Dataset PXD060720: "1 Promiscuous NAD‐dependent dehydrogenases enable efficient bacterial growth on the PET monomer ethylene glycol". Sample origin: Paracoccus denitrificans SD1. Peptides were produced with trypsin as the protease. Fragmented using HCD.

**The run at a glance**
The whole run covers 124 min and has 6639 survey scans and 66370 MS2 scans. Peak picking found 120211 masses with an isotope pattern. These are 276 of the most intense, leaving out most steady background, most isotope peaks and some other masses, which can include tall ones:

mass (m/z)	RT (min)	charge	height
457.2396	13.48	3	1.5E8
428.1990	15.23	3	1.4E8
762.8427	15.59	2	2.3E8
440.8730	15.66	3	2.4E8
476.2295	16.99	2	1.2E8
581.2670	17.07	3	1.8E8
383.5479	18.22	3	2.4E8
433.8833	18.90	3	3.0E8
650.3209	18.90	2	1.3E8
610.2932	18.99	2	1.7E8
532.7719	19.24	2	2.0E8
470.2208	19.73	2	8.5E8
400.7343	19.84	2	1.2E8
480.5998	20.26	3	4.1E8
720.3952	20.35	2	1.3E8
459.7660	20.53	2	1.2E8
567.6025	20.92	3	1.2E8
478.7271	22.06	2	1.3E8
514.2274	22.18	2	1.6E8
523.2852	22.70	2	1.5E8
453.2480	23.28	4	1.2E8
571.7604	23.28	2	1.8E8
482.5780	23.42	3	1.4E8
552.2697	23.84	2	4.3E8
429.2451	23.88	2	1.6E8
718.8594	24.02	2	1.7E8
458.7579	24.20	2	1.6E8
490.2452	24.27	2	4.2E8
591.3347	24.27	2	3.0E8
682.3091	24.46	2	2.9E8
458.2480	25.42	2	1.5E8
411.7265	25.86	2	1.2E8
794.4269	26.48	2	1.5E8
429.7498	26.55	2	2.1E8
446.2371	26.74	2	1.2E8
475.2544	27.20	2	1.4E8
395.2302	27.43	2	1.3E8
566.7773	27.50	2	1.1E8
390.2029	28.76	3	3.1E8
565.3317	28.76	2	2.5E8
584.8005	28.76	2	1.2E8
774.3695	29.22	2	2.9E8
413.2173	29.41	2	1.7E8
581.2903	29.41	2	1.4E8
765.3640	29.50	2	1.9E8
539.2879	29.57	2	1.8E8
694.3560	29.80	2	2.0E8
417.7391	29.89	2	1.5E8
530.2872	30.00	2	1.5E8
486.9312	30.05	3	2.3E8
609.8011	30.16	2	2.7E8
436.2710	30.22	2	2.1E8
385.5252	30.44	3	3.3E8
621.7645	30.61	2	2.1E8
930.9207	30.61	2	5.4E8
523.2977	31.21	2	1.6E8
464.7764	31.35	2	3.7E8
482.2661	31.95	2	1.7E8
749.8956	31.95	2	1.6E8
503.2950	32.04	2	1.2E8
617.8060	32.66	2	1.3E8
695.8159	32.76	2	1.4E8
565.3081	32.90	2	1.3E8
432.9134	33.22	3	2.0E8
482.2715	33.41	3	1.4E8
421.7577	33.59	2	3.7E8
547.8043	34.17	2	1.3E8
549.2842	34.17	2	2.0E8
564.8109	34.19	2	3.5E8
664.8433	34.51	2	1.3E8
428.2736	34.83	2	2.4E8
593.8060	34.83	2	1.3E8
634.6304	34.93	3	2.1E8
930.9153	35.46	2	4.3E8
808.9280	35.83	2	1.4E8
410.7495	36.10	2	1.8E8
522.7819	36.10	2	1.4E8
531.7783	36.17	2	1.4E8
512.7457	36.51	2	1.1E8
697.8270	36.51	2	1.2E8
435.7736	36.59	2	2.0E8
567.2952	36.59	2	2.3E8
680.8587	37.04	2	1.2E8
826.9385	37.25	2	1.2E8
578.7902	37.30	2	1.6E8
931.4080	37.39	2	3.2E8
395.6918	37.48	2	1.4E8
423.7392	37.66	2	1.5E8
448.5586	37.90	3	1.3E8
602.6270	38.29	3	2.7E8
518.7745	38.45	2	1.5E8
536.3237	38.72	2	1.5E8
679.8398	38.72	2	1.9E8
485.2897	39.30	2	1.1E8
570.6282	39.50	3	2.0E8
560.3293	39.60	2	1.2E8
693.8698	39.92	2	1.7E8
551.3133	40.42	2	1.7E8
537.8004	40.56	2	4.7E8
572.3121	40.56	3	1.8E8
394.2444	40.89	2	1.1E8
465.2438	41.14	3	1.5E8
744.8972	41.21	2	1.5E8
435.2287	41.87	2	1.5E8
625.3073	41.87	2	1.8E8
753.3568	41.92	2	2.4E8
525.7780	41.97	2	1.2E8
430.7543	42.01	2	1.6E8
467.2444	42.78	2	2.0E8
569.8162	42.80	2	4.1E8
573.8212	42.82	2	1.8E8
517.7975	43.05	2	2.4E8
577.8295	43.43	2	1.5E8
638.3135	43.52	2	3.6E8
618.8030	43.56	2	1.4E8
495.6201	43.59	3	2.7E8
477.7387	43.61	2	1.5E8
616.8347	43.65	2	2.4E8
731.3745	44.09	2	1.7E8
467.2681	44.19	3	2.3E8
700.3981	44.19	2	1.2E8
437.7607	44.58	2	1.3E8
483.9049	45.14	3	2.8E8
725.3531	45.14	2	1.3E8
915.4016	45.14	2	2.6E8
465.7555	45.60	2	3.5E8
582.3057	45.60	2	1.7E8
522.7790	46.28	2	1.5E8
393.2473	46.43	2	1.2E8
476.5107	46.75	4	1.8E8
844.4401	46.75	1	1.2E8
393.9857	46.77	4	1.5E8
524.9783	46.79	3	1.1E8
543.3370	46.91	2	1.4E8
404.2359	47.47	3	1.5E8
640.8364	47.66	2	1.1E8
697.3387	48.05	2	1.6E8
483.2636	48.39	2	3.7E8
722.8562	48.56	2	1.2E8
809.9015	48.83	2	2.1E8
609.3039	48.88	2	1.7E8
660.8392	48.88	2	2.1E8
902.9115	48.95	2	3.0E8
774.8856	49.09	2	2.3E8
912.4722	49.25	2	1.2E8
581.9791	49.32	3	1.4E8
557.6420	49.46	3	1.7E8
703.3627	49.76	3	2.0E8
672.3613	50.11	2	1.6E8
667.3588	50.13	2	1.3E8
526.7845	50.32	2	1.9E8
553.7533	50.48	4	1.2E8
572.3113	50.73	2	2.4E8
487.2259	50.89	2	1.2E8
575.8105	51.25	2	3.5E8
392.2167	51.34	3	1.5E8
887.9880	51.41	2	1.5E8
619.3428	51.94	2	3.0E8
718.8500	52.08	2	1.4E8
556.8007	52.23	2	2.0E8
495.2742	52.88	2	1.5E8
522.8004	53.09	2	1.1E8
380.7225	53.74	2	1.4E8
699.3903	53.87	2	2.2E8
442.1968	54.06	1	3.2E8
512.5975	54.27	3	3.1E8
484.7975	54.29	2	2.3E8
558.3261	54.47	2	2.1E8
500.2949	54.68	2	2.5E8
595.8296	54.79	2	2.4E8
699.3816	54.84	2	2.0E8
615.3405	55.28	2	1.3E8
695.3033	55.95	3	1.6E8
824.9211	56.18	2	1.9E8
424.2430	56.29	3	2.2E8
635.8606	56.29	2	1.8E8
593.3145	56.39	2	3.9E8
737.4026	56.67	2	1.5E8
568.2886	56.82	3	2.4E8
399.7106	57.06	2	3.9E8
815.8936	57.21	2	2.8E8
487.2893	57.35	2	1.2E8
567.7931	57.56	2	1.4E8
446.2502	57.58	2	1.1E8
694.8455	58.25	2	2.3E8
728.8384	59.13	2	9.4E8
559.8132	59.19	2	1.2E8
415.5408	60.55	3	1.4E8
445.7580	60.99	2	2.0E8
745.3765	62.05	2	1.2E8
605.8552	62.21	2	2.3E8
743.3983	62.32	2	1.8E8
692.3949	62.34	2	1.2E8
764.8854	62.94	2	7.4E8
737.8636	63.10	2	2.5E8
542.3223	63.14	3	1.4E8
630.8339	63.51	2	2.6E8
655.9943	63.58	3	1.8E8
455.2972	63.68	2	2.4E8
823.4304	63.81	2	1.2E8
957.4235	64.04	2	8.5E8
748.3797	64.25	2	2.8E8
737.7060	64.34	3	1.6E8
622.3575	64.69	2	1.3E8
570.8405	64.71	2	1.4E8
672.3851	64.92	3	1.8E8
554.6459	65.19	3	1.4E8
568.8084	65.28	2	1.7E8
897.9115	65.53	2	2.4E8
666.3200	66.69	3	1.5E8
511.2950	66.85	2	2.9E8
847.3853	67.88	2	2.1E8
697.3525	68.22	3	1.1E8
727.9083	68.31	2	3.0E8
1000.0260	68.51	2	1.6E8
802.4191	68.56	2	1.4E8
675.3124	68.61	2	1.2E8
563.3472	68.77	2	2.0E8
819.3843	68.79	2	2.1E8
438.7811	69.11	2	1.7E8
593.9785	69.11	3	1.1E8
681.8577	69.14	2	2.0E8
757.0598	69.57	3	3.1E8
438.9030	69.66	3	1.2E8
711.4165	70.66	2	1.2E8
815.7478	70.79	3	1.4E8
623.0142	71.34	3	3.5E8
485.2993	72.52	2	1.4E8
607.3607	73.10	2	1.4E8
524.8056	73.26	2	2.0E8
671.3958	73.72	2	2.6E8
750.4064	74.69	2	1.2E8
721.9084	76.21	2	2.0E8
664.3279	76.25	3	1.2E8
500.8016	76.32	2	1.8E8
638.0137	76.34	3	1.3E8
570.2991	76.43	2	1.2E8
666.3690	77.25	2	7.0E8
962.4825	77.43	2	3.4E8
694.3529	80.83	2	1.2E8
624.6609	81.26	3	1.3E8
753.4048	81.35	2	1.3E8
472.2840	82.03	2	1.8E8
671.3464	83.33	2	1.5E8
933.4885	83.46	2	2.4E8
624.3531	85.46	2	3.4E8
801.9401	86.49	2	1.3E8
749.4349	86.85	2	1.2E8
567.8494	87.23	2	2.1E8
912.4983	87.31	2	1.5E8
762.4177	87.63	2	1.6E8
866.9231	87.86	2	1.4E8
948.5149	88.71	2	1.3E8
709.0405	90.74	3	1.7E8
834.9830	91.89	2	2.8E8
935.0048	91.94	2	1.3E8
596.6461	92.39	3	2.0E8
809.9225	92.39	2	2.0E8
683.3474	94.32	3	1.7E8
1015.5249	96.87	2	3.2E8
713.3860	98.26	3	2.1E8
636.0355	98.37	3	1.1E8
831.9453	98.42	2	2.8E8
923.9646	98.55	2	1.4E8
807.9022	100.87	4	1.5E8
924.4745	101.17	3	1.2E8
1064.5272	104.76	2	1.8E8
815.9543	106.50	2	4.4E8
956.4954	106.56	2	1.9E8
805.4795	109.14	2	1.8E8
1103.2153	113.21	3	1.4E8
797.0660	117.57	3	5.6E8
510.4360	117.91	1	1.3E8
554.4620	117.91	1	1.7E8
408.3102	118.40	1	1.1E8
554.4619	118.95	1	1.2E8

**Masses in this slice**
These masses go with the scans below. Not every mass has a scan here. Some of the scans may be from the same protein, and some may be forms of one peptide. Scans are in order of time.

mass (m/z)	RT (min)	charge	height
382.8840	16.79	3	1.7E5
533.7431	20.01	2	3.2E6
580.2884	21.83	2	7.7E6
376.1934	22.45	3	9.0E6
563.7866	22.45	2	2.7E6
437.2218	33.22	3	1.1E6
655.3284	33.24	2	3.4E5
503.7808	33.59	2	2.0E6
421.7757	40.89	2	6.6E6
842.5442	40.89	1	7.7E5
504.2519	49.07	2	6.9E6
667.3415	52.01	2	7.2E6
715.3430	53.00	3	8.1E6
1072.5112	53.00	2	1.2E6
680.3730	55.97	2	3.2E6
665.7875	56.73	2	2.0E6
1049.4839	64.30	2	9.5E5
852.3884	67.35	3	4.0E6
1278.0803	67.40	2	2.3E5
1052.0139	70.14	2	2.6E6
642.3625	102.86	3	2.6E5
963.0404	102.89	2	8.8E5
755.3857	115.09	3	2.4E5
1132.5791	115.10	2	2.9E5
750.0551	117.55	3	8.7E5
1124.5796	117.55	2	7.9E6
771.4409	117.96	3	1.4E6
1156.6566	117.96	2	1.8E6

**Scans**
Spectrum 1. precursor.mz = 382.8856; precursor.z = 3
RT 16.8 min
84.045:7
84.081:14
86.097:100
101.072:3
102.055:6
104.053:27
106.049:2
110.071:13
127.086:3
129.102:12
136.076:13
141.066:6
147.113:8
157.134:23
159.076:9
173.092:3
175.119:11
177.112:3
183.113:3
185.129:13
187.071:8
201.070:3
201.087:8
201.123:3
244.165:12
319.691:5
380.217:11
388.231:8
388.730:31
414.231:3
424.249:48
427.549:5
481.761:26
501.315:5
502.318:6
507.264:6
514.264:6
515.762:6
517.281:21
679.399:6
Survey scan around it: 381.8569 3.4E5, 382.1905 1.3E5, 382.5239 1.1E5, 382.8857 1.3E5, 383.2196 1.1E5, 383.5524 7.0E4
Best match: LADAPPGPRPR - 99%
Source protein: Periplasmic binding protein (Pden_4383, A1BAA3)
Peak annotations: 175.119 y1 +R, 679.399 y6, 388.730 y7^2 +P, 424.249 y8^2 +A, 481.761 y9^2 +D, 517.281 y10^2 +A, 185.129 b2 +LA, 380.217 y7-NH3^2, 157.134 a2, 159.076 internal AD-CO, 187.071 internal AD, 86.097 immonium L/I

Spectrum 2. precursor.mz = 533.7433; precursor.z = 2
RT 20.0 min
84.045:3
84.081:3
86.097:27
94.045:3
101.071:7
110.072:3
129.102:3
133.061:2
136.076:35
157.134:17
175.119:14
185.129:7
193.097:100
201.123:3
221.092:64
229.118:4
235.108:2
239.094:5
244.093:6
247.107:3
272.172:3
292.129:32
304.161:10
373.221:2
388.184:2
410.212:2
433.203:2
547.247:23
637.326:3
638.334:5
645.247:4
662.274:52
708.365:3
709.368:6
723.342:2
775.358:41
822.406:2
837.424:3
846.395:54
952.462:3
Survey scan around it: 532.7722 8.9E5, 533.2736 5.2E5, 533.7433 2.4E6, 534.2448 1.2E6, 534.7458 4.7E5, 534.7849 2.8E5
Best match: GYALDNEER - 99%
Source protein: HTH-type transcriptional regulator BhcR (bhcR, A1B8Z4)
Peak annotations: 175.119 y1 +R, 304.161 y2 +E, 433.203 y3 +E, 547.247 y4 +N, 662.274 y5 +D, 775.358 y6 +L, 388.184 y6^2, 846.395 y7 +A, 221.092 b2 +GY, 292.129 b3 +A, 645.247 y5-NH3, 193.097 a2, 157.134 internal AL-CO, 185.129 internal AL, 201.123 internal LD-CO, 229.118 internal LD, 235.108 internal YA, 244.093 internal NE, 84.045 immonium E-H2O, 86.097 immonium L/I, 136.076 immonium Y

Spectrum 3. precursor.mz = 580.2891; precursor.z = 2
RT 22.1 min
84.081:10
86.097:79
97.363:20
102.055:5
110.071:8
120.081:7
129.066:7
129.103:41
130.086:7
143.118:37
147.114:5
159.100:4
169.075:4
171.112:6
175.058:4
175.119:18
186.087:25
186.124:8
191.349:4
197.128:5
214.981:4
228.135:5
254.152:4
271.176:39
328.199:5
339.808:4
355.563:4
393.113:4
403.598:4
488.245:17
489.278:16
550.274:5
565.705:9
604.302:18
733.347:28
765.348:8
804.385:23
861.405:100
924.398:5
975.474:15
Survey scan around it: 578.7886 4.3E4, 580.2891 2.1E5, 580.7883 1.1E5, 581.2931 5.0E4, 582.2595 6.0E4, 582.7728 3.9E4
Best match: AGGLGAEDSGGIR - 99%
Source protein: HTH-type transcriptional regulator BhcR (bhcR, A1B8Z4)
Peak annotations: 175.119 y1 +R, 489.278 y5, 604.302 y6 +D, 733.347 y7 +E, 804.385 y8 +A, 861.405 y9 +G, 129.066 b2 +AG, 186.087 b3 +G, 271.176 y2-NH3, 328.199 y3-NH3, 143.118 internal GL-CO, 171.112 internal GL, 228.135 internal GGL, 86.097 immonium L/I, 102.055 immonium E

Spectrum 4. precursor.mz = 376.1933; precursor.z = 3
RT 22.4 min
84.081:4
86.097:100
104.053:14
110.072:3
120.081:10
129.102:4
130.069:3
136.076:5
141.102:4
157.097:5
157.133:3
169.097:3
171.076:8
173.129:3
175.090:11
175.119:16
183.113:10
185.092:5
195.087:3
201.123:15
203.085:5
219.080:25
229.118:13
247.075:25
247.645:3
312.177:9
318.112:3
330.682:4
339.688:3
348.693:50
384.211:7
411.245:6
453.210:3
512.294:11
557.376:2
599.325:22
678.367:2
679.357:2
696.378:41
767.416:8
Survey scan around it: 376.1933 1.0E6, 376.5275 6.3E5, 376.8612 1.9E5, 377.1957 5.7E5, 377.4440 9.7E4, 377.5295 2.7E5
Best match: LDMAPSTVHR - 99%
Source protein: HTH-type transcriptional regulator BhcR (bhcR, A1B8Z4)
Peak annotations: 175.119 y1 +R, 312.177 y2 +H, 411.245 y3 +V, 512.294 y4 +T, 599.325 y5 +S, 696.378 y6 +P, 348.693 y6^2, 767.416 y7 +A, 384.211 y7^2, 229.118 b2 +LD, 247.645 y4-H2O^2, 678.367 y6-H2O, 679.357 y6-NH3, 339.688 y6-H2O^2, 201.123 a2, 141.102 internal AP-CO, 157.097 internal PS-CO, 169.097 internal AP, 175.090 internal MA-CO, 185.092 internal PS, 203.085 internal MA, 219.080 internal DM-CO, 247.075 internal DM, 318.112 internal DMA, 86.097 immonium L/I, 104.053 immonium M, 110.072 immonium H

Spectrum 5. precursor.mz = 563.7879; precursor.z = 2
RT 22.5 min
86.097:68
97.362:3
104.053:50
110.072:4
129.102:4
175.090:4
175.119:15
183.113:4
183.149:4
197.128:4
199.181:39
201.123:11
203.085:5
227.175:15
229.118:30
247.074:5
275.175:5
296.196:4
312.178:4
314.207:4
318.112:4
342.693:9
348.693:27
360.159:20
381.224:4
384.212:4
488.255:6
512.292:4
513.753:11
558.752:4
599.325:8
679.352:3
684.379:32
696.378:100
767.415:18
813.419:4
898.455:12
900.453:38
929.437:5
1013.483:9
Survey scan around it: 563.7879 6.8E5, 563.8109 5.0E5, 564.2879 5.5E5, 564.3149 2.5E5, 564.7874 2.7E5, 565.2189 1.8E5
Same neutral mass as scan 4, at another charge and at about the same time. Recurring here: scan 4's y1, y2, y4, y5, y6, y6^2, y7 and y7^2.
Best match: LDMAPSTVHR - 99%
Source protein: HTH-type transcriptional regulator BhcR (bhcR, A1B8Z4)
Peak annotations: 175.119 y1 +R, 312.178 y2 +H, 512.292 y4 +TV, 599.325 y5 +S, 696.378 y6 +P, 348.693 y6^2, 767.415 y7 +A, 384.212 y7^2, 898.455 y8 +M, 1013.483 y9 +D, 229.118 b2 +LD, 360.159 b3 +M, 679.352 y6-NH3, 201.123 a2, 175.090 internal MA-CO, 203.085 internal MA, 247.074 internal DM, 318.112 internal DMA, 86.097 immonium L/I, 104.053 immonium M, 110.072 immonium H
Likely also present: IISEPVGGAQR (2+, m/z 563.81): 227.175 b2, 314.207 b3, 488.255 y5, 684.379 y7, 813.419 y8, 900.453 y9

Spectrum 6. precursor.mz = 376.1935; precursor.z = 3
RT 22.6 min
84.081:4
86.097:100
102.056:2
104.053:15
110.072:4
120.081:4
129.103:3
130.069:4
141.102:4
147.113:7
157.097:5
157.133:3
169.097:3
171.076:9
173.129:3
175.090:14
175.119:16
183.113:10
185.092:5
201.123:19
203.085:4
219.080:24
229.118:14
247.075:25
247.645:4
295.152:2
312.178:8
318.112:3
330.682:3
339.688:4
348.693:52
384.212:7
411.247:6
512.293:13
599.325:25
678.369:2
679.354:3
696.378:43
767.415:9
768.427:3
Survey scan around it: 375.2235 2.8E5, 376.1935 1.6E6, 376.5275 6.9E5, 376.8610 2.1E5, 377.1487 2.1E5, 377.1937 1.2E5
Same precursor as scan 4 and at about the same time. Recurring here: scan 4's y2, y3, y4, y5, y6, y6^2, y7 and y7^2.
Best match: LDMAPSTVHR - 99%
Source protein: HTH-type transcriptional regulator BhcR (bhcR, A1B8Z4)
Peak annotations: 175.119 y1 +R, 312.178 y2 +H, 411.247 y3 +V, 512.293 y4 +T, 599.325 y5 +S, 696.378 y6 +P, 348.693 y6^2, 767.415 y7 +A, 384.212 y7^2, 229.118 b2 +LD, 295.152 y2-NH3, 247.645 y4-H2O^2, 678.369 y6-H2O, 679.354 y6-NH3, 339.688 y6-H2O^2, 201.123 a2, 141.102 internal AP-CO, 157.097 internal PS-CO, 169.097 internal AP, 175.090 internal MA-CO, 185.092 internal PS, 203.085 internal MA, 219.080 internal DM-CO, 247.075 internal DM, 318.112 internal DMA, 86.097 immonium L/I, 104.053 immonium M, 110.072 immonium H

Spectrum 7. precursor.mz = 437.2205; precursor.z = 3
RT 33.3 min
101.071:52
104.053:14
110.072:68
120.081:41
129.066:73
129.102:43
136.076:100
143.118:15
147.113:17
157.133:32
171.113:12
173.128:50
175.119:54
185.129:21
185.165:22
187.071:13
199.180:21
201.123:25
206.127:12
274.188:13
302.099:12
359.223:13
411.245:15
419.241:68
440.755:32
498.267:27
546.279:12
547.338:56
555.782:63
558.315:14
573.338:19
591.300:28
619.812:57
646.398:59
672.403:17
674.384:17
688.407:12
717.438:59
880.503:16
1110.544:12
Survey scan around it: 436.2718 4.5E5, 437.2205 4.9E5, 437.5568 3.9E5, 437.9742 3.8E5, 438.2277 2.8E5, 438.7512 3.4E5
Best match: AGADDYAVKPFR - 99%
Source protein: Two component transcriptional regulator, winged helix family (Pden_1311, A1B1M2)
Peak annotations: 175.119 y1 +R, 419.241 y3 +PF, 547.338 y4 +K, 646.398 y5 +V, 717.438 y6 +A, 359.223 y6^2, 880.503 y7 +Y, 440.755 y7^2, 498.267 y8^2 +D, 1110.544 y9 +D, 555.782 y9^2, 591.300 y10^2 +A, 619.812 y11^2 +G, 129.066 b2 +AG, 101.071 a2, 143.118 internal AV-CO, 171.113 internal AV, 187.071 internal AD, 302.099 internal ADD, 120.081 immonium F, 136.076 immonium Y

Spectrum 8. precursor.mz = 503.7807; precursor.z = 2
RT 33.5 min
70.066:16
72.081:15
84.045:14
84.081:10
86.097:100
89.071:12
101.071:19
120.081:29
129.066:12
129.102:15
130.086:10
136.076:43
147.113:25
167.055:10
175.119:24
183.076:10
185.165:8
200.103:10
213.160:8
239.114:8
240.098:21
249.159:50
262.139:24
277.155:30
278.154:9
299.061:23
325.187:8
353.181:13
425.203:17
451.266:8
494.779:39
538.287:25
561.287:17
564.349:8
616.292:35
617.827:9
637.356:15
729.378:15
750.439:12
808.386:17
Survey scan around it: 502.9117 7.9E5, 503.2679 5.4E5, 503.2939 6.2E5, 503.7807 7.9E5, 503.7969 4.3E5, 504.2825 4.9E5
Best match: QQIVLYDK - 99%
Source protein: Nodulation protein E (Pden_1243, A1B1F4)
Peak annotations: 147.113 y1 +K, 262.139 y2 +D, 425.203 y3 +Y, 538.287 y4 +L, 637.356 y5 +V, 750.439 y6 +I, 129.102 y1-H2O, 130.086 y1-NH3, 239.114 b2-H2O, 240.098 b2-NH3, 353.181 b3-NH3, 451.266 b4-H2O, 564.349 b5-H2O, 101.071 a1, 494.779 prec-H2O^2, 185.165 internal IV-CO, 213.160 internal IV, 249.159 internal LY-CO, 277.155 internal LY, 72.081 immonium V, 84.045 immonium Q-NH3, 84.081 immonium K-NH3, 86.097 immonium L/I, 136.076 immonium Y

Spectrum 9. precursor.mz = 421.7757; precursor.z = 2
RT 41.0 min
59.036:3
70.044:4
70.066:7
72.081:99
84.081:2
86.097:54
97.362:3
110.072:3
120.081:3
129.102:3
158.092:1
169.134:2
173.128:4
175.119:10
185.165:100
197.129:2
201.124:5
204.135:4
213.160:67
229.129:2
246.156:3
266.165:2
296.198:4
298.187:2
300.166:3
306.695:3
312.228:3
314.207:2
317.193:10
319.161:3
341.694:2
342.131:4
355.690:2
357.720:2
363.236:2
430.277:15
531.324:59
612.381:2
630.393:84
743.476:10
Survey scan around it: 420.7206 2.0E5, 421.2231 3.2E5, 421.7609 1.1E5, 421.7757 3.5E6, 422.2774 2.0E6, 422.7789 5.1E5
Best match: VLVTLAAR - 99%
Source protein: HTH-type transcriptional regulator BhcR (bhcR, A1B8Z4)
Peak annotations: 175.119 y1 +R, 246.156 y2 +A, 317.193 y3 +A, 430.277 y4 +L, 531.324 y5 +T, 266.165 y5^2, 630.393 y6 +V, 743.476 y7 +L, 213.160 b2 +VL, 312.228 b3 +V, 158.092 y1-NH3, 229.129 y2-NH3, 300.166 y3-NH3, 612.381 y6-H2O, 306.695 y6-H2O^2, 363.236 y7-H2O^2, 185.165 a2, 173.128 internal VT-CO, 201.124 internal VT, 296.198 internal LVT-H2O, 314.207 internal LVT, 72.081 immonium V, 86.097 immonium L/I

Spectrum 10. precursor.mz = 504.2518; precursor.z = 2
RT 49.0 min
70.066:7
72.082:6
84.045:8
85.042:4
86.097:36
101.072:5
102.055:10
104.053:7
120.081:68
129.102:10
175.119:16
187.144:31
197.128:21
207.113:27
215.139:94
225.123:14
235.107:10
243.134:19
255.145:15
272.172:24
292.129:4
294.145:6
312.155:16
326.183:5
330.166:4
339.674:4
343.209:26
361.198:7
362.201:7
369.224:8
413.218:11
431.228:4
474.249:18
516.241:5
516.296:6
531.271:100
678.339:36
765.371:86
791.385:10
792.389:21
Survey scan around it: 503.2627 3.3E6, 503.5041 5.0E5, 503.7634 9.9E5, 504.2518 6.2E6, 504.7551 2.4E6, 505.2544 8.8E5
Best match: ELSFGMAPR - 99%
Source protein: HTH-type transcriptional regulator BhcR (bhcR, A1B8Z4)
Peak annotations: 175.119 y1 +R, 272.172 y2 +P, 343.209 y3 +A, 474.249 y4 +M, 531.271 y5 +G, 678.339 y6 +F, 339.674 y6^2, 765.371 y7 +S, 243.134 b2 +EL, 330.166 b3 +S, 255.145 y2-NH3, 326.183 y3-NH3, 225.123 b2-H2O, 312.155 b3-H2O, 516.241 b5-H2O, 102.055 a1, 215.139 a2, 207.113 internal SF-CO, 235.107 internal SF, 292.129 internal SFG, 70.066 immonium P, 84.045 immonium E-H2O, 86.097 immonium L/I, 104.053 immonium M, 120.081 immonium F

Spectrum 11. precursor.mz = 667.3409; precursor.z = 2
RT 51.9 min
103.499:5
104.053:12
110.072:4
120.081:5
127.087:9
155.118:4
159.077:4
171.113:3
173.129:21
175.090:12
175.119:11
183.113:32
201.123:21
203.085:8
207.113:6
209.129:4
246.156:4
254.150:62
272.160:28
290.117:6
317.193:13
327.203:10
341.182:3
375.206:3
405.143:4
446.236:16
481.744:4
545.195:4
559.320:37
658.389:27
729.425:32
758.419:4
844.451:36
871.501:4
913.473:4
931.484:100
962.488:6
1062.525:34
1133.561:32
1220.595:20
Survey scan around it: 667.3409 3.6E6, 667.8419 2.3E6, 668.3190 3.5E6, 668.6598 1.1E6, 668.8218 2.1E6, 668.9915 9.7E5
Best match: LSAMSDAVIEAAR - 99%
Source protein: HTH-type transcriptional regulator BhcR (bhcR, A1B8Z4)
Peak annotations: 175.119 y1 +R, 246.156 y2 +A, 317.193 y3 +A, 446.236 y4 +E, 559.320 y5 +I, 658.389 y6 +V, 729.425 y7 +A, 844.451 y8 +D, 931.484 y9 +S, 1062.525 y10 +M, 1133.561 y11 +A, 1220.595 y12 +S, 201.123 b2 +LS, 272.160 b3 +A, 913.473 y9-H2O, 183.113 b2-H2O, 254.150 b3-H2O, 173.129 a2, 159.077 internal SA, 171.113 internal AV, 175.090 internal AM-CO, 203.085 internal AM, 290.117 internal SAM, 405.143 internal AMSD, 104.053 immonium M

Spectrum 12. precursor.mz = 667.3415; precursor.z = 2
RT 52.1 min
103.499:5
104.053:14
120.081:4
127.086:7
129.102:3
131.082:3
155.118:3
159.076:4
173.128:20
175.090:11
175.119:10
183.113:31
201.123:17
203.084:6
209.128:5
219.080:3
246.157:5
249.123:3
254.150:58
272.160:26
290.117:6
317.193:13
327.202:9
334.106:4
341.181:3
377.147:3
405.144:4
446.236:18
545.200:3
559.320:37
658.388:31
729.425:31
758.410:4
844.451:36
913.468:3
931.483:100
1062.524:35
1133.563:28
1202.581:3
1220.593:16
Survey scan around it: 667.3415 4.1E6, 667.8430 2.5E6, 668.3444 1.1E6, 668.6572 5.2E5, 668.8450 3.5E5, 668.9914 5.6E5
Same precursor as scan 11 and at about the same time. The peaks in common include that scan's y5, y6, y7, y8, y9, y10, y11 and y12.
Best match: LSAMSDAVIEAAR - 99%
Source protein: HTH-type transcriptional regulator BhcR (bhcR, A1B8Z4)
Peak annotations: 175.119 y1 +R, 246.157 y2 +A, 317.193 y3 +A, 446.236 y4 +E, 559.320 y5 +I, 658.388 y6 +V, 729.425 y7 +A, 844.451 y8 +D, 931.483 y9 +S, 1062.524 y10 +M, 1133.563 y11 +A, 1220.593 y12 +S, 201.123 b2 +LS, 272.160 b3 +A, 913.468 y9-H2O, 1202.581 y12-H2O, 183.113 b2-H2O, 254.150 b3-H2O, 173.128 a2, 131.082 internal SA-CO, 159.076 internal SA, 175.090 internal AM-CO, 203.084 internal AM, 219.080 internal MS, 290.117 internal SAM, 334.106 internal MSD, 377.147 internal SAMS, 405.144 internal AMSD, 104.053 immonium M

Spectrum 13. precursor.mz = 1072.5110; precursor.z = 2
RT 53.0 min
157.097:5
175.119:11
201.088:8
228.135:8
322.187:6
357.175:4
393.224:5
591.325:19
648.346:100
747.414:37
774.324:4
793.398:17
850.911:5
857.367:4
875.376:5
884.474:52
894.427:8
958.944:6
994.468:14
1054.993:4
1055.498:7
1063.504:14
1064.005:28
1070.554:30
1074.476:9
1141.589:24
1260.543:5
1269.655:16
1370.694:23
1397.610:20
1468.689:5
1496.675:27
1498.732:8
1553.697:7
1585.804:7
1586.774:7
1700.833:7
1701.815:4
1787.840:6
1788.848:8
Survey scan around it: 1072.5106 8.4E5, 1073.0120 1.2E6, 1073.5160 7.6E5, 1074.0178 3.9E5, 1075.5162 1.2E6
Best match: GVAESDSQTQAWHVGPTAFR - 99%
Source protein: HTH-type transcriptional regulator BhcR (bhcR, A1B8Z4)
Peak annotations: 175.119 y1 +R, 322.187 y2 +F, 393.224 y3 +A, 591.325 y5 +PT, 648.346 y6 +G, 747.414 y7 +V, 884.474 y8 +H, 1070.554 y9 +W, 1141.589 y10 +A, 1269.655 y11 +Q, 1370.694 y12 +T, 793.398 y14^2 +SQ, 850.911 y15^2 +D, 1787.840 y16 +S, 894.427 y16^2, 958.944 y17^2 +E, 994.468 y18^2 +A, 157.097 b2 +GV, 228.135 b3 +A, 357.175 b4 +E, 774.324 b8, 875.376 b9 +T, 1074.476 b11 +QA, 1260.543 b12 +W, 1397.610 b13 +H, 1496.675 b14 +V, 1553.697 b15 +G, 857.367 b9-H2O, 1468.689 a14, 1063.504 prec-H2O^2, 1064.005 prec-NH3^2, 201.088 internal AE, 1788.848 y16 13C

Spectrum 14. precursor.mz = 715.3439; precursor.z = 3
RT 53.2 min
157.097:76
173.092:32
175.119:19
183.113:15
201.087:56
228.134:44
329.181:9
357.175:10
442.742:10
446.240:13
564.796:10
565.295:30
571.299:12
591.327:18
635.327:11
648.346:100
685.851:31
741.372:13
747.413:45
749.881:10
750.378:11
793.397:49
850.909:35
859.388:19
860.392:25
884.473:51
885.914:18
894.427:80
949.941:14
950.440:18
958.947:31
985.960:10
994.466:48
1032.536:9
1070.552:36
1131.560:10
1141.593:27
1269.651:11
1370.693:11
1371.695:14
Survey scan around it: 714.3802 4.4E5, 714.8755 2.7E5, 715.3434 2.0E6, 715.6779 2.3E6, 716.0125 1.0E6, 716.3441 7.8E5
The same neutral mass as scan 13, at another charge and at about the same time. Shared peaks include scan 13's y10, y11, y12, y14^2, y15^2, y16^2, y17^2 and y18^2.
Best match: GVAESDSQTQAWHVGPTAFR - 99%
Source protein: HTH-type transcriptional regulator BhcR (bhcR, A1B8Z4)
Peak annotations: 175.119 y1 +R, 591.327 y5, 648.346 y6 +G, 747.413 y7 +V, 884.473 y8 +H, 442.742 y8^2, 1070.552 y9 +W, 1141.593 y10 +A, 571.299 y10^2, 1269.651 y11 +Q, 635.327 y11^2, 1370.693 y12 +T, 685.851 y12^2, 749.881 y13^2 +Q, 793.397 y14^2 +S, 850.909 y15^2 +D, 894.427 y16^2 +S, 958.947 y17^2 +E, 994.466 y18^2 +A, 157.097 b2 +GV, 228.134 b3 +A, 357.175 b4 +E, 741.372 y13-NH3^2, 885.914 y16-NH3^2, 949.941 y17-H2O^2, 950.440 y17-NH3^2, 985.960 y18-NH3^2, 329.181 a4, 173.092 internal TA, 201.087 internal AE, 750.378 y13^2 13C, 1371.695 y12 13C

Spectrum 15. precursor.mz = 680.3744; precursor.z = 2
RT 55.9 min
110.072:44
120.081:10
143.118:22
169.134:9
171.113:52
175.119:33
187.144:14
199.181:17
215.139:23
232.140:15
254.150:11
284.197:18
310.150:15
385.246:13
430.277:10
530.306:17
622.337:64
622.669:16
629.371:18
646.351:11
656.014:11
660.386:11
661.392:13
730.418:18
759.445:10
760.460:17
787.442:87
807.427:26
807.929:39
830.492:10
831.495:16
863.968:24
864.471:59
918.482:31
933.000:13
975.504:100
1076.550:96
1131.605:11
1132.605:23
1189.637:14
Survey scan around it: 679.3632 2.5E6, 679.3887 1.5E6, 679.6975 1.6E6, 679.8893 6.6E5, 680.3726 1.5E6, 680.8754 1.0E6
Best match: VAITGMGTVNALGR - 99%
Source protein: Nodulation protein E (Pden_1243, A1B1F4)
Peak annotations: 175.119 y1 +R, 232.140 y2 +G, 530.306 y5 +NAL, 629.371 y6 +V, 730.418 y7 +T, 787.442 y8 +G, 918.482 y9 +M, 975.504 y10 +G, 1076.550 y11 +T, 1189.637 y12 +I, 171.113 b2 +VA, 284.197 b3 +I, 385.246 b4 +T, 143.118 a2, 187.144 internal IT-CO, 215.139 internal IT

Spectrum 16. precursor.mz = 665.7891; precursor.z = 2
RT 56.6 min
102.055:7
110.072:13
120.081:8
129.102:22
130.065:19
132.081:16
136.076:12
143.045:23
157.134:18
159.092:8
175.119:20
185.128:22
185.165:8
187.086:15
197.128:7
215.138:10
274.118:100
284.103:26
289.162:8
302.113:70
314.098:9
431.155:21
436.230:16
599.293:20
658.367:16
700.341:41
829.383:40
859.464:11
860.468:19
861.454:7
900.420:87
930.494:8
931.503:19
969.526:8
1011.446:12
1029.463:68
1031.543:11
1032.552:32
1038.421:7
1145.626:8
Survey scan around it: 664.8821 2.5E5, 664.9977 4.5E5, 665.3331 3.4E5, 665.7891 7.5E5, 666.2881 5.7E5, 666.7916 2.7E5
Best match: DWEAETYFNR - 99%
Source protein: Nodulation protein E (Pden_1243, A1B1F4)
Peak annotations: 175.119 y1 +R, 289.162 y2 +N, 436.230 y3 +F, 599.293 y4 +Y, 700.341 y5 +T, 829.383 y6 +E, 900.420 y7 +A, 1029.463 y8 +E, 302.113 b2 +DW, 431.155 b3 +E, 1011.446 y8-H2O, 284.103 b2-H2O, 274.118 a2, 102.055 immonium E, 120.081 immonium F, 136.076 immonium Y, 159.092 immonium W

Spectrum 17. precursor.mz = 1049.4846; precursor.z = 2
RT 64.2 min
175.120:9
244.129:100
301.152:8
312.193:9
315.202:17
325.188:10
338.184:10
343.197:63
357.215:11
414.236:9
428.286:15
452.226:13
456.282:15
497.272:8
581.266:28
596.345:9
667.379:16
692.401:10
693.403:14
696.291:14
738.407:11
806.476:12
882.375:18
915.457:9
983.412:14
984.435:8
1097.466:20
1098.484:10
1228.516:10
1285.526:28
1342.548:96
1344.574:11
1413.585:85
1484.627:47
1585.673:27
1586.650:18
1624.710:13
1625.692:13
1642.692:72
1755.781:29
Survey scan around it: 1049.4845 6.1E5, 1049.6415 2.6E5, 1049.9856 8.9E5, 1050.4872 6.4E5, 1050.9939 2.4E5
Best match: SGVVLGTAAGGMNTWDENYR - 99%
Source protein: Nodulation protein E (Pden_1243, A1B1F4)
Peak annotations: 175.120 y1 +R, 338.184 y2 +Y, 452.226 y3 +N, 581.266 y4 +E, 696.291 y5 +D, 882.375 y6 +W, 1097.466 y8 +NT, 1228.516 y9 +M, 1285.526 y10 +G, 1342.548 y11 +G, 1413.585 y12 +A, 1484.627 y13 +A, 1585.673 y14 +T, 1642.692 y15 +G, 1755.781 y16 +L, 244.129 b3 +SGV, 343.197 b4 +V, 456.282 b5 +L, 325.188 b4-H2O, 596.345 b7-H2O, 667.379 b8-H2O, 315.202 a4, 428.286 a5, 301.152 internal GTAA

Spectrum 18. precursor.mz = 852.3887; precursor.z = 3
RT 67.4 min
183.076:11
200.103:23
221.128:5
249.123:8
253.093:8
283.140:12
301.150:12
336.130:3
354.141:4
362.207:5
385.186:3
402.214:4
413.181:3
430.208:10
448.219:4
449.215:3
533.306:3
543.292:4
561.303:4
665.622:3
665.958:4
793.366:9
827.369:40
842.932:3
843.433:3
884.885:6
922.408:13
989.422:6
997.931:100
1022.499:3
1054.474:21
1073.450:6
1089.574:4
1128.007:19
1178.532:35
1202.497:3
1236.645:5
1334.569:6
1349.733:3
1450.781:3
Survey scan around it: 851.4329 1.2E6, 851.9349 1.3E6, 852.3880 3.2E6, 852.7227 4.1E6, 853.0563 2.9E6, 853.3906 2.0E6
Best match: AQTFLPEDYRPAEDEPFMNER - 90%
Source protein: RNA polymerase-binding transcription factor DksA (dksA, A1AZG5)
Peak annotations: 793.366 y6, 922.408 y7 +E, 1334.569 y11, 827.369 y13^2 +YR, 884.885 y14^2 +D, 997.931 y16^2 +PE, 1054.474 y17^2 +L, 1128.007 y18^2 +F, 1178.532 y19^2 +T, 200.103 b2 +AQ, 301.150 b3 +T, 448.219 b4 +F, 561.303 b5 +L, 989.422 y16-NH3^2, 183.076 b2-NH3, 283.140 b3-H2O, 430.208 b4-H2O, 543.292 b5-H2O, 533.306 a5, 221.128 internal TF-CO, 249.123 internal TF, 362.207 internal TFL

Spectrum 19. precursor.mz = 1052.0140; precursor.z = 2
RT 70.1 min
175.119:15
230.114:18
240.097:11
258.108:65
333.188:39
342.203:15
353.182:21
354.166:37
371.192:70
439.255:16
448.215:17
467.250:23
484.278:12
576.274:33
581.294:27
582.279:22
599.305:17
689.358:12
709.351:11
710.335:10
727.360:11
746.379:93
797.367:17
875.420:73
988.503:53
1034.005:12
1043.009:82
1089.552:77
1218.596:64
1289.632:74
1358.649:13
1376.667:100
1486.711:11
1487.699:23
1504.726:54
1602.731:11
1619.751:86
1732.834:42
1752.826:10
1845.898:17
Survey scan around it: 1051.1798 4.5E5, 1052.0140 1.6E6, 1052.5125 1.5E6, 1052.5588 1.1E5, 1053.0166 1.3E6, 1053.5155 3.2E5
Best match: QELLDQSAETLEGLQDSAR - 99%
Source protein: RNA polymerase-binding transcription factor DksA (dksA, A1AZG5)
Peak annotations: 175.119 y1 +R, 333.188 y3 +SA, 448.215 y4 +D, 576.274 y5 +Q, 689.358 y6 +L, 746.379 y7 +G, 875.420 y8 +E, 988.503 y9 +L, 1089.552 y10 +T, 1218.596 y11 +E, 1289.632 y12 +A, 1376.667 y13 +S, 1504.726 y14 +Q, 1619.751 y15 +D, 1732.834 y16 +L, 258.108 b2 +QE, 371.192 b3 +L, 484.278 b4 +L, 599.305 b5 +D, 727.360 b6 +Q, 1358.649 y13-H2O, 1486.711 y14-H2O, 1487.699 y14-NH3, 1602.731 y15-NH3, 240.097 b2-H2O, 353.182 b3-H2O, 354.166 b3-NH3, 467.250 b4-NH3, 581.294 b5-H2O, 582.279 b5-NH3, 709.351 b6-H2O, 710.335 b6-NH3, 797.367 b7-NH3, 1752.826 b16-H2O, 230.114 a2, 1043.009 prec-H2O^2, 342.203 internal LLD

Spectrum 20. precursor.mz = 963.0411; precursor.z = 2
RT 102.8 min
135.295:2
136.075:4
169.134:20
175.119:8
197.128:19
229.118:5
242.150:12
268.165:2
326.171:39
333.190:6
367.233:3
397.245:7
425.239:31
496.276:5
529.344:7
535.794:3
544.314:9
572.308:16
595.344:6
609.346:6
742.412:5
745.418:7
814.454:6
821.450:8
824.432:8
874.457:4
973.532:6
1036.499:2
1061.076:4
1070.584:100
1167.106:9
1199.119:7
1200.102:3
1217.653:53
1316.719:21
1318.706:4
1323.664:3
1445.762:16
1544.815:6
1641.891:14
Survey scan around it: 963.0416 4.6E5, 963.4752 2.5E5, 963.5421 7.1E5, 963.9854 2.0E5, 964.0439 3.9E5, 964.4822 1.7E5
Best match: LGIPVEVFPVETDIAGIR - 99%
Source protein: Periplasmic binding protein (Pden_4383, A1BAA3)
Peak annotations: 175.119 y1 +R, 529.344 y5, 745.418 y7 +TD, 874.457 y8 +E, 973.532 y9 +V, 1070.584 y10 +P, 535.794 y10^2, 1217.653 y11 +F, 1316.719 y12 +V, 1445.762 y13 +E, 1544.815 y14 +V, 1641.891 y15 +P, 821.450 y15^2, 169.134 internal PV-CO, 197.128 internal PV, 229.118 internal VE, 242.150 internal IAG, 268.165 internal GIP, 326.171 internal PVE, 367.233 internal GIPV, 425.239 internal PVEV, 572.308 internal PVEVF

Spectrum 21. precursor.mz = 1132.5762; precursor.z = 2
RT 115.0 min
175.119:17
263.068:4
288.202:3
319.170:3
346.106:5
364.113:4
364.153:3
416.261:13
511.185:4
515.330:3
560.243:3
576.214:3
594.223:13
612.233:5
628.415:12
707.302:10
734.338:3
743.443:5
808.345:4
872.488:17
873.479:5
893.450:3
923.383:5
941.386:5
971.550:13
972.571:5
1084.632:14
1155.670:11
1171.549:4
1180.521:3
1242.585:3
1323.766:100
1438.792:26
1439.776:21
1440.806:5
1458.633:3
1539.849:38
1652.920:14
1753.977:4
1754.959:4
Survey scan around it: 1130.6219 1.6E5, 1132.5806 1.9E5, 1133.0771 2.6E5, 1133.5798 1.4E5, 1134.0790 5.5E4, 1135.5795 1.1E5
Best match: FTDM[Oxidation]TLTDPAALVEDLVQIR - 99%
Source protein: HTH-type transcriptional regulator BhcR (bhcR, A1B8Z4)
Peak annotations: 175.119 y1 +R, 288.202 y2 +I, 416.261 y3 +Q, 515.330 y4 +V, 628.415 y5 +L, 743.443 y6 +D, 872.488 y7 +E, 971.550 y8 +V, 1084.632 y9 +L, 1155.670 y10 +A, 1323.766 y12 +PA, 1438.792 y13 +D, 1539.849 y14 +T, 1652.920 y15 +L, 1753.977 y16 +T, 364.153 b3 +FTD, 511.185 b4 +M[Oxidation], 612.233 b5 +T, 941.386 b8 +LTD, 1180.521 b11 +PAA, 594.223 b5-H2O, 707.302 b6-H2O, 808.345 b7-H2O, 923.383 b8-H2O, 263.068 internal DM[Oxidation]

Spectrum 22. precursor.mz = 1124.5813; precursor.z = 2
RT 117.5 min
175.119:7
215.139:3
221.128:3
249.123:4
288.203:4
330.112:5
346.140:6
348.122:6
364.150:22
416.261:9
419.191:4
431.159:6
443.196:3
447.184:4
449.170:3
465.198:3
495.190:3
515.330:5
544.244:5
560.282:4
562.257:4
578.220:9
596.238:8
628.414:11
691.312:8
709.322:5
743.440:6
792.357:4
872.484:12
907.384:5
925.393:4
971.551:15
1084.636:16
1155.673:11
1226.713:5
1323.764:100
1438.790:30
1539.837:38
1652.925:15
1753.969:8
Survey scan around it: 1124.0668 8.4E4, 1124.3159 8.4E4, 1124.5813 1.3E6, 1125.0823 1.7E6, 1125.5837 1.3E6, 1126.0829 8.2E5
Compared with scan 21, this peptide measures about 15.99 Da lighter. Shared peaks include that scan's y8, y9, y10, y12, y13, y14, y15 and y16. Moved by the same mass: that scan's b4 to 495.190, b5 to 596.238, b8 to 925.393.
Best match: FTDMTLTDPAALVEDLVQIR - 99%
Source protein: HTH-type transcriptional regulator BhcR (bhcR, A1B8Z4)
Peak annotations: 175.119 y1 +R, 288.203 y2 +I, 416.261 y3 +Q, 515.330 y4 +V, 628.414 y5 +L, 743.440 y6 +D, 872.484 y7 +E, 971.551 y8 +V, 1084.636 y9 +L, 1155.673 y10 +A, 1226.713 y11 +A, 1323.764 y12 +P, 1438.790 y13 +D, 1539.837 y14 +T, 1652.925 y15 +L, 1753.969 y16 +T, 249.123 b2 +FT, 364.150 b3 +D, 495.190 b4 +M, 596.238 b5 +T, 709.322 b6 +L, 925.393 b8 +TD, 346.140 b3-H2O, 691.312 b6-H2O, 792.357 b7-H2O, 907.384 b8-H2O, 221.128 a2, 215.139 internal TL, 330.112 internal TDM-H2O, 348.122 internal TDM, 449.170 internal TDMT

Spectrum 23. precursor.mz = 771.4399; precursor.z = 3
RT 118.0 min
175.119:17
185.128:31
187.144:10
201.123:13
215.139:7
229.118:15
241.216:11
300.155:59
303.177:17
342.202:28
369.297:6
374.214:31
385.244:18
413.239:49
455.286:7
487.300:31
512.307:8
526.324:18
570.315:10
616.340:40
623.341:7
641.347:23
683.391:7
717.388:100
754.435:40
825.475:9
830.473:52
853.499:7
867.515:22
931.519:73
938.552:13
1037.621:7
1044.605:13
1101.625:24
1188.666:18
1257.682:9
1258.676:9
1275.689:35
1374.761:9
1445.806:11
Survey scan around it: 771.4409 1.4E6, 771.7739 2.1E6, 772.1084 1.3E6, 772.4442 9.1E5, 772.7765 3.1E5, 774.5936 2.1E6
Best match: ALDILDLIAVSSGLTLTEIAQR - 99%
Source protein: HTH-type transcriptional regulator BhcR (bhcR, A1B8Z4)
Peak annotations: 175.119 y1 +R, 303.177 y2 +Q, 374.214 y3 +A, 487.300 y4 +I, 616.340 y5 +E, 717.388 y6 +T, 830.473 y7 +L, 931.519 y8 +T, 1044.605 y9 +L, 1101.625 y10 +G, 1188.666 y11 +S, 1275.689 y12 +S, 1374.761 y13 +V, 1445.806 y14 +A, 185.128 b2 +AL, 300.155 b3 +D, 413.239 b4 +I, 526.324 b5 +L, 641.347 b6 +D, 754.435 b7 +L, 867.515 b8 +I, 938.552 b9 +A, 1037.621 b10 +V, 1257.682 y12-H2O, 623.341 b6-H2O, 385.244 a4, 187.144 internal LT-CO, 201.123 internal LD-CO, 215.139 internal LT, 229.118 internal LD, 342.202 internal LDI, 455.286 internal LDIL, 1258.676 y12-H2O 13C

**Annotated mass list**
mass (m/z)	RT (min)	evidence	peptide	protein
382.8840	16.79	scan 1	LADAPPGPRPR	Periplasmic binding protein (A1BAA3)
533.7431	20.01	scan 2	GYALDNEER	bhcR
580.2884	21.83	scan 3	AGGLGAEDSGGIR	bhcR
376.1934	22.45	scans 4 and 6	LDMAPSTVHR	bhcR
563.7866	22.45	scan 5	LDMAPSTVHR	bhcR
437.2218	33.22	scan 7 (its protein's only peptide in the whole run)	AGADDYAVKPFR	Two component transcriptional regulator, winged helix family (A1B1M2) (rests on one peptide)
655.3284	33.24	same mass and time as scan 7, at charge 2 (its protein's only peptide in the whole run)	AGADDYAVKPFR	Two component transcriptional regulator, winged helix family (A1B1M2) (rests on one peptide)
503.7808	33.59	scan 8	QQIVLYDK	Nodulation protein E (A1B1F4)
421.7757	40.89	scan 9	VLVTLAAR	bhcR
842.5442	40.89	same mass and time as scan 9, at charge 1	VLVTLAAR	bhcR
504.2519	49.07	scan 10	ELSFGMAPR	bhcR
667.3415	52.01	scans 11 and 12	LSAMSDAVIEAAR	bhcR
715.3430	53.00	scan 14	GVAESDSQTQAWHVGPTAFR	bhcR
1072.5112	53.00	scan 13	GVAESDSQTQAWHVGPTAFR	bhcR
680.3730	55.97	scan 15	VAITGMGTVNALGR	Nodulation protein E (A1B1F4)
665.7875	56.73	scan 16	DWEAETYFNR	Nodulation protein E (A1B1F4)
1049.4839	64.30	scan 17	SGVVLGTAAGGMNTWDENYR	Nodulation protein E (A1B1F4)
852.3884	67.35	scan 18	AQTFLPEDYRPAEDEPFMNER	dksA
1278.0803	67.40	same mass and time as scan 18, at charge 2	AQTFLPEDYRPAEDEPFMNER	dksA
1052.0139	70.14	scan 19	QELLDQSAETLEGLQDSAR	dksA
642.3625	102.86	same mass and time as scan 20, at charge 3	LGIPVEVFPVETDIAGIR	Periplasmic binding protein (A1BAA3)
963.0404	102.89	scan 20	LGIPVEVFPVETDIAGIR	Periplasmic binding protein (A1BAA3)
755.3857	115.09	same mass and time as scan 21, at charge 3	FTDM[Oxidation]TLTDPAALVEDLVQIR	bhcR
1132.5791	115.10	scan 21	FTDM[Oxidation]TLTDPAALVEDLVQIR	bhcR
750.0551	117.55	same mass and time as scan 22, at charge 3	FTDMTLTDPAALVEDLVQIR	bhcR
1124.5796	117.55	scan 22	FTDMTLTDPAALVEDLVQIR	bhcR
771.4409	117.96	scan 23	ALDILDLIAVSSGLTLTEIAQR	bhcR
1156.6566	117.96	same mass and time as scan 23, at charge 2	ALDILDLIAVSSGLTLTEIAQR	bhcR

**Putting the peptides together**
- Scans 1 and 20: 2 peptides of Periplasmic binding protein (Pden_4383, A1BAA3). These scans cover residues 104-121 and 151-161 of its 278 residues.
- Scans 2, 3, 4, 5, 6, 9, 10, 11, 12, 13, 14, 21, 22 and 23: 9 peptides of HTH-type transcriptional regulator BhcR (bhcR, A1B8Z4). These scans cover residues 15-27, 32-91, 185-204, 207-215 and 251-272 of its 279 residues.
- Scans 8, 15, 16 and 17: 4 peptides of Nodulation protein E (Pden_1243, A1B1F4). These scans cover residues 51-64, 101-118 and 146-165 of its 449 residues.
- Scans 18 and 19: 2 peptides of RNA polymerase-binding transcription factor DksA (dksA, A1AZG5). These scans cover residues 3-23 and 37-55 of its 140 residues.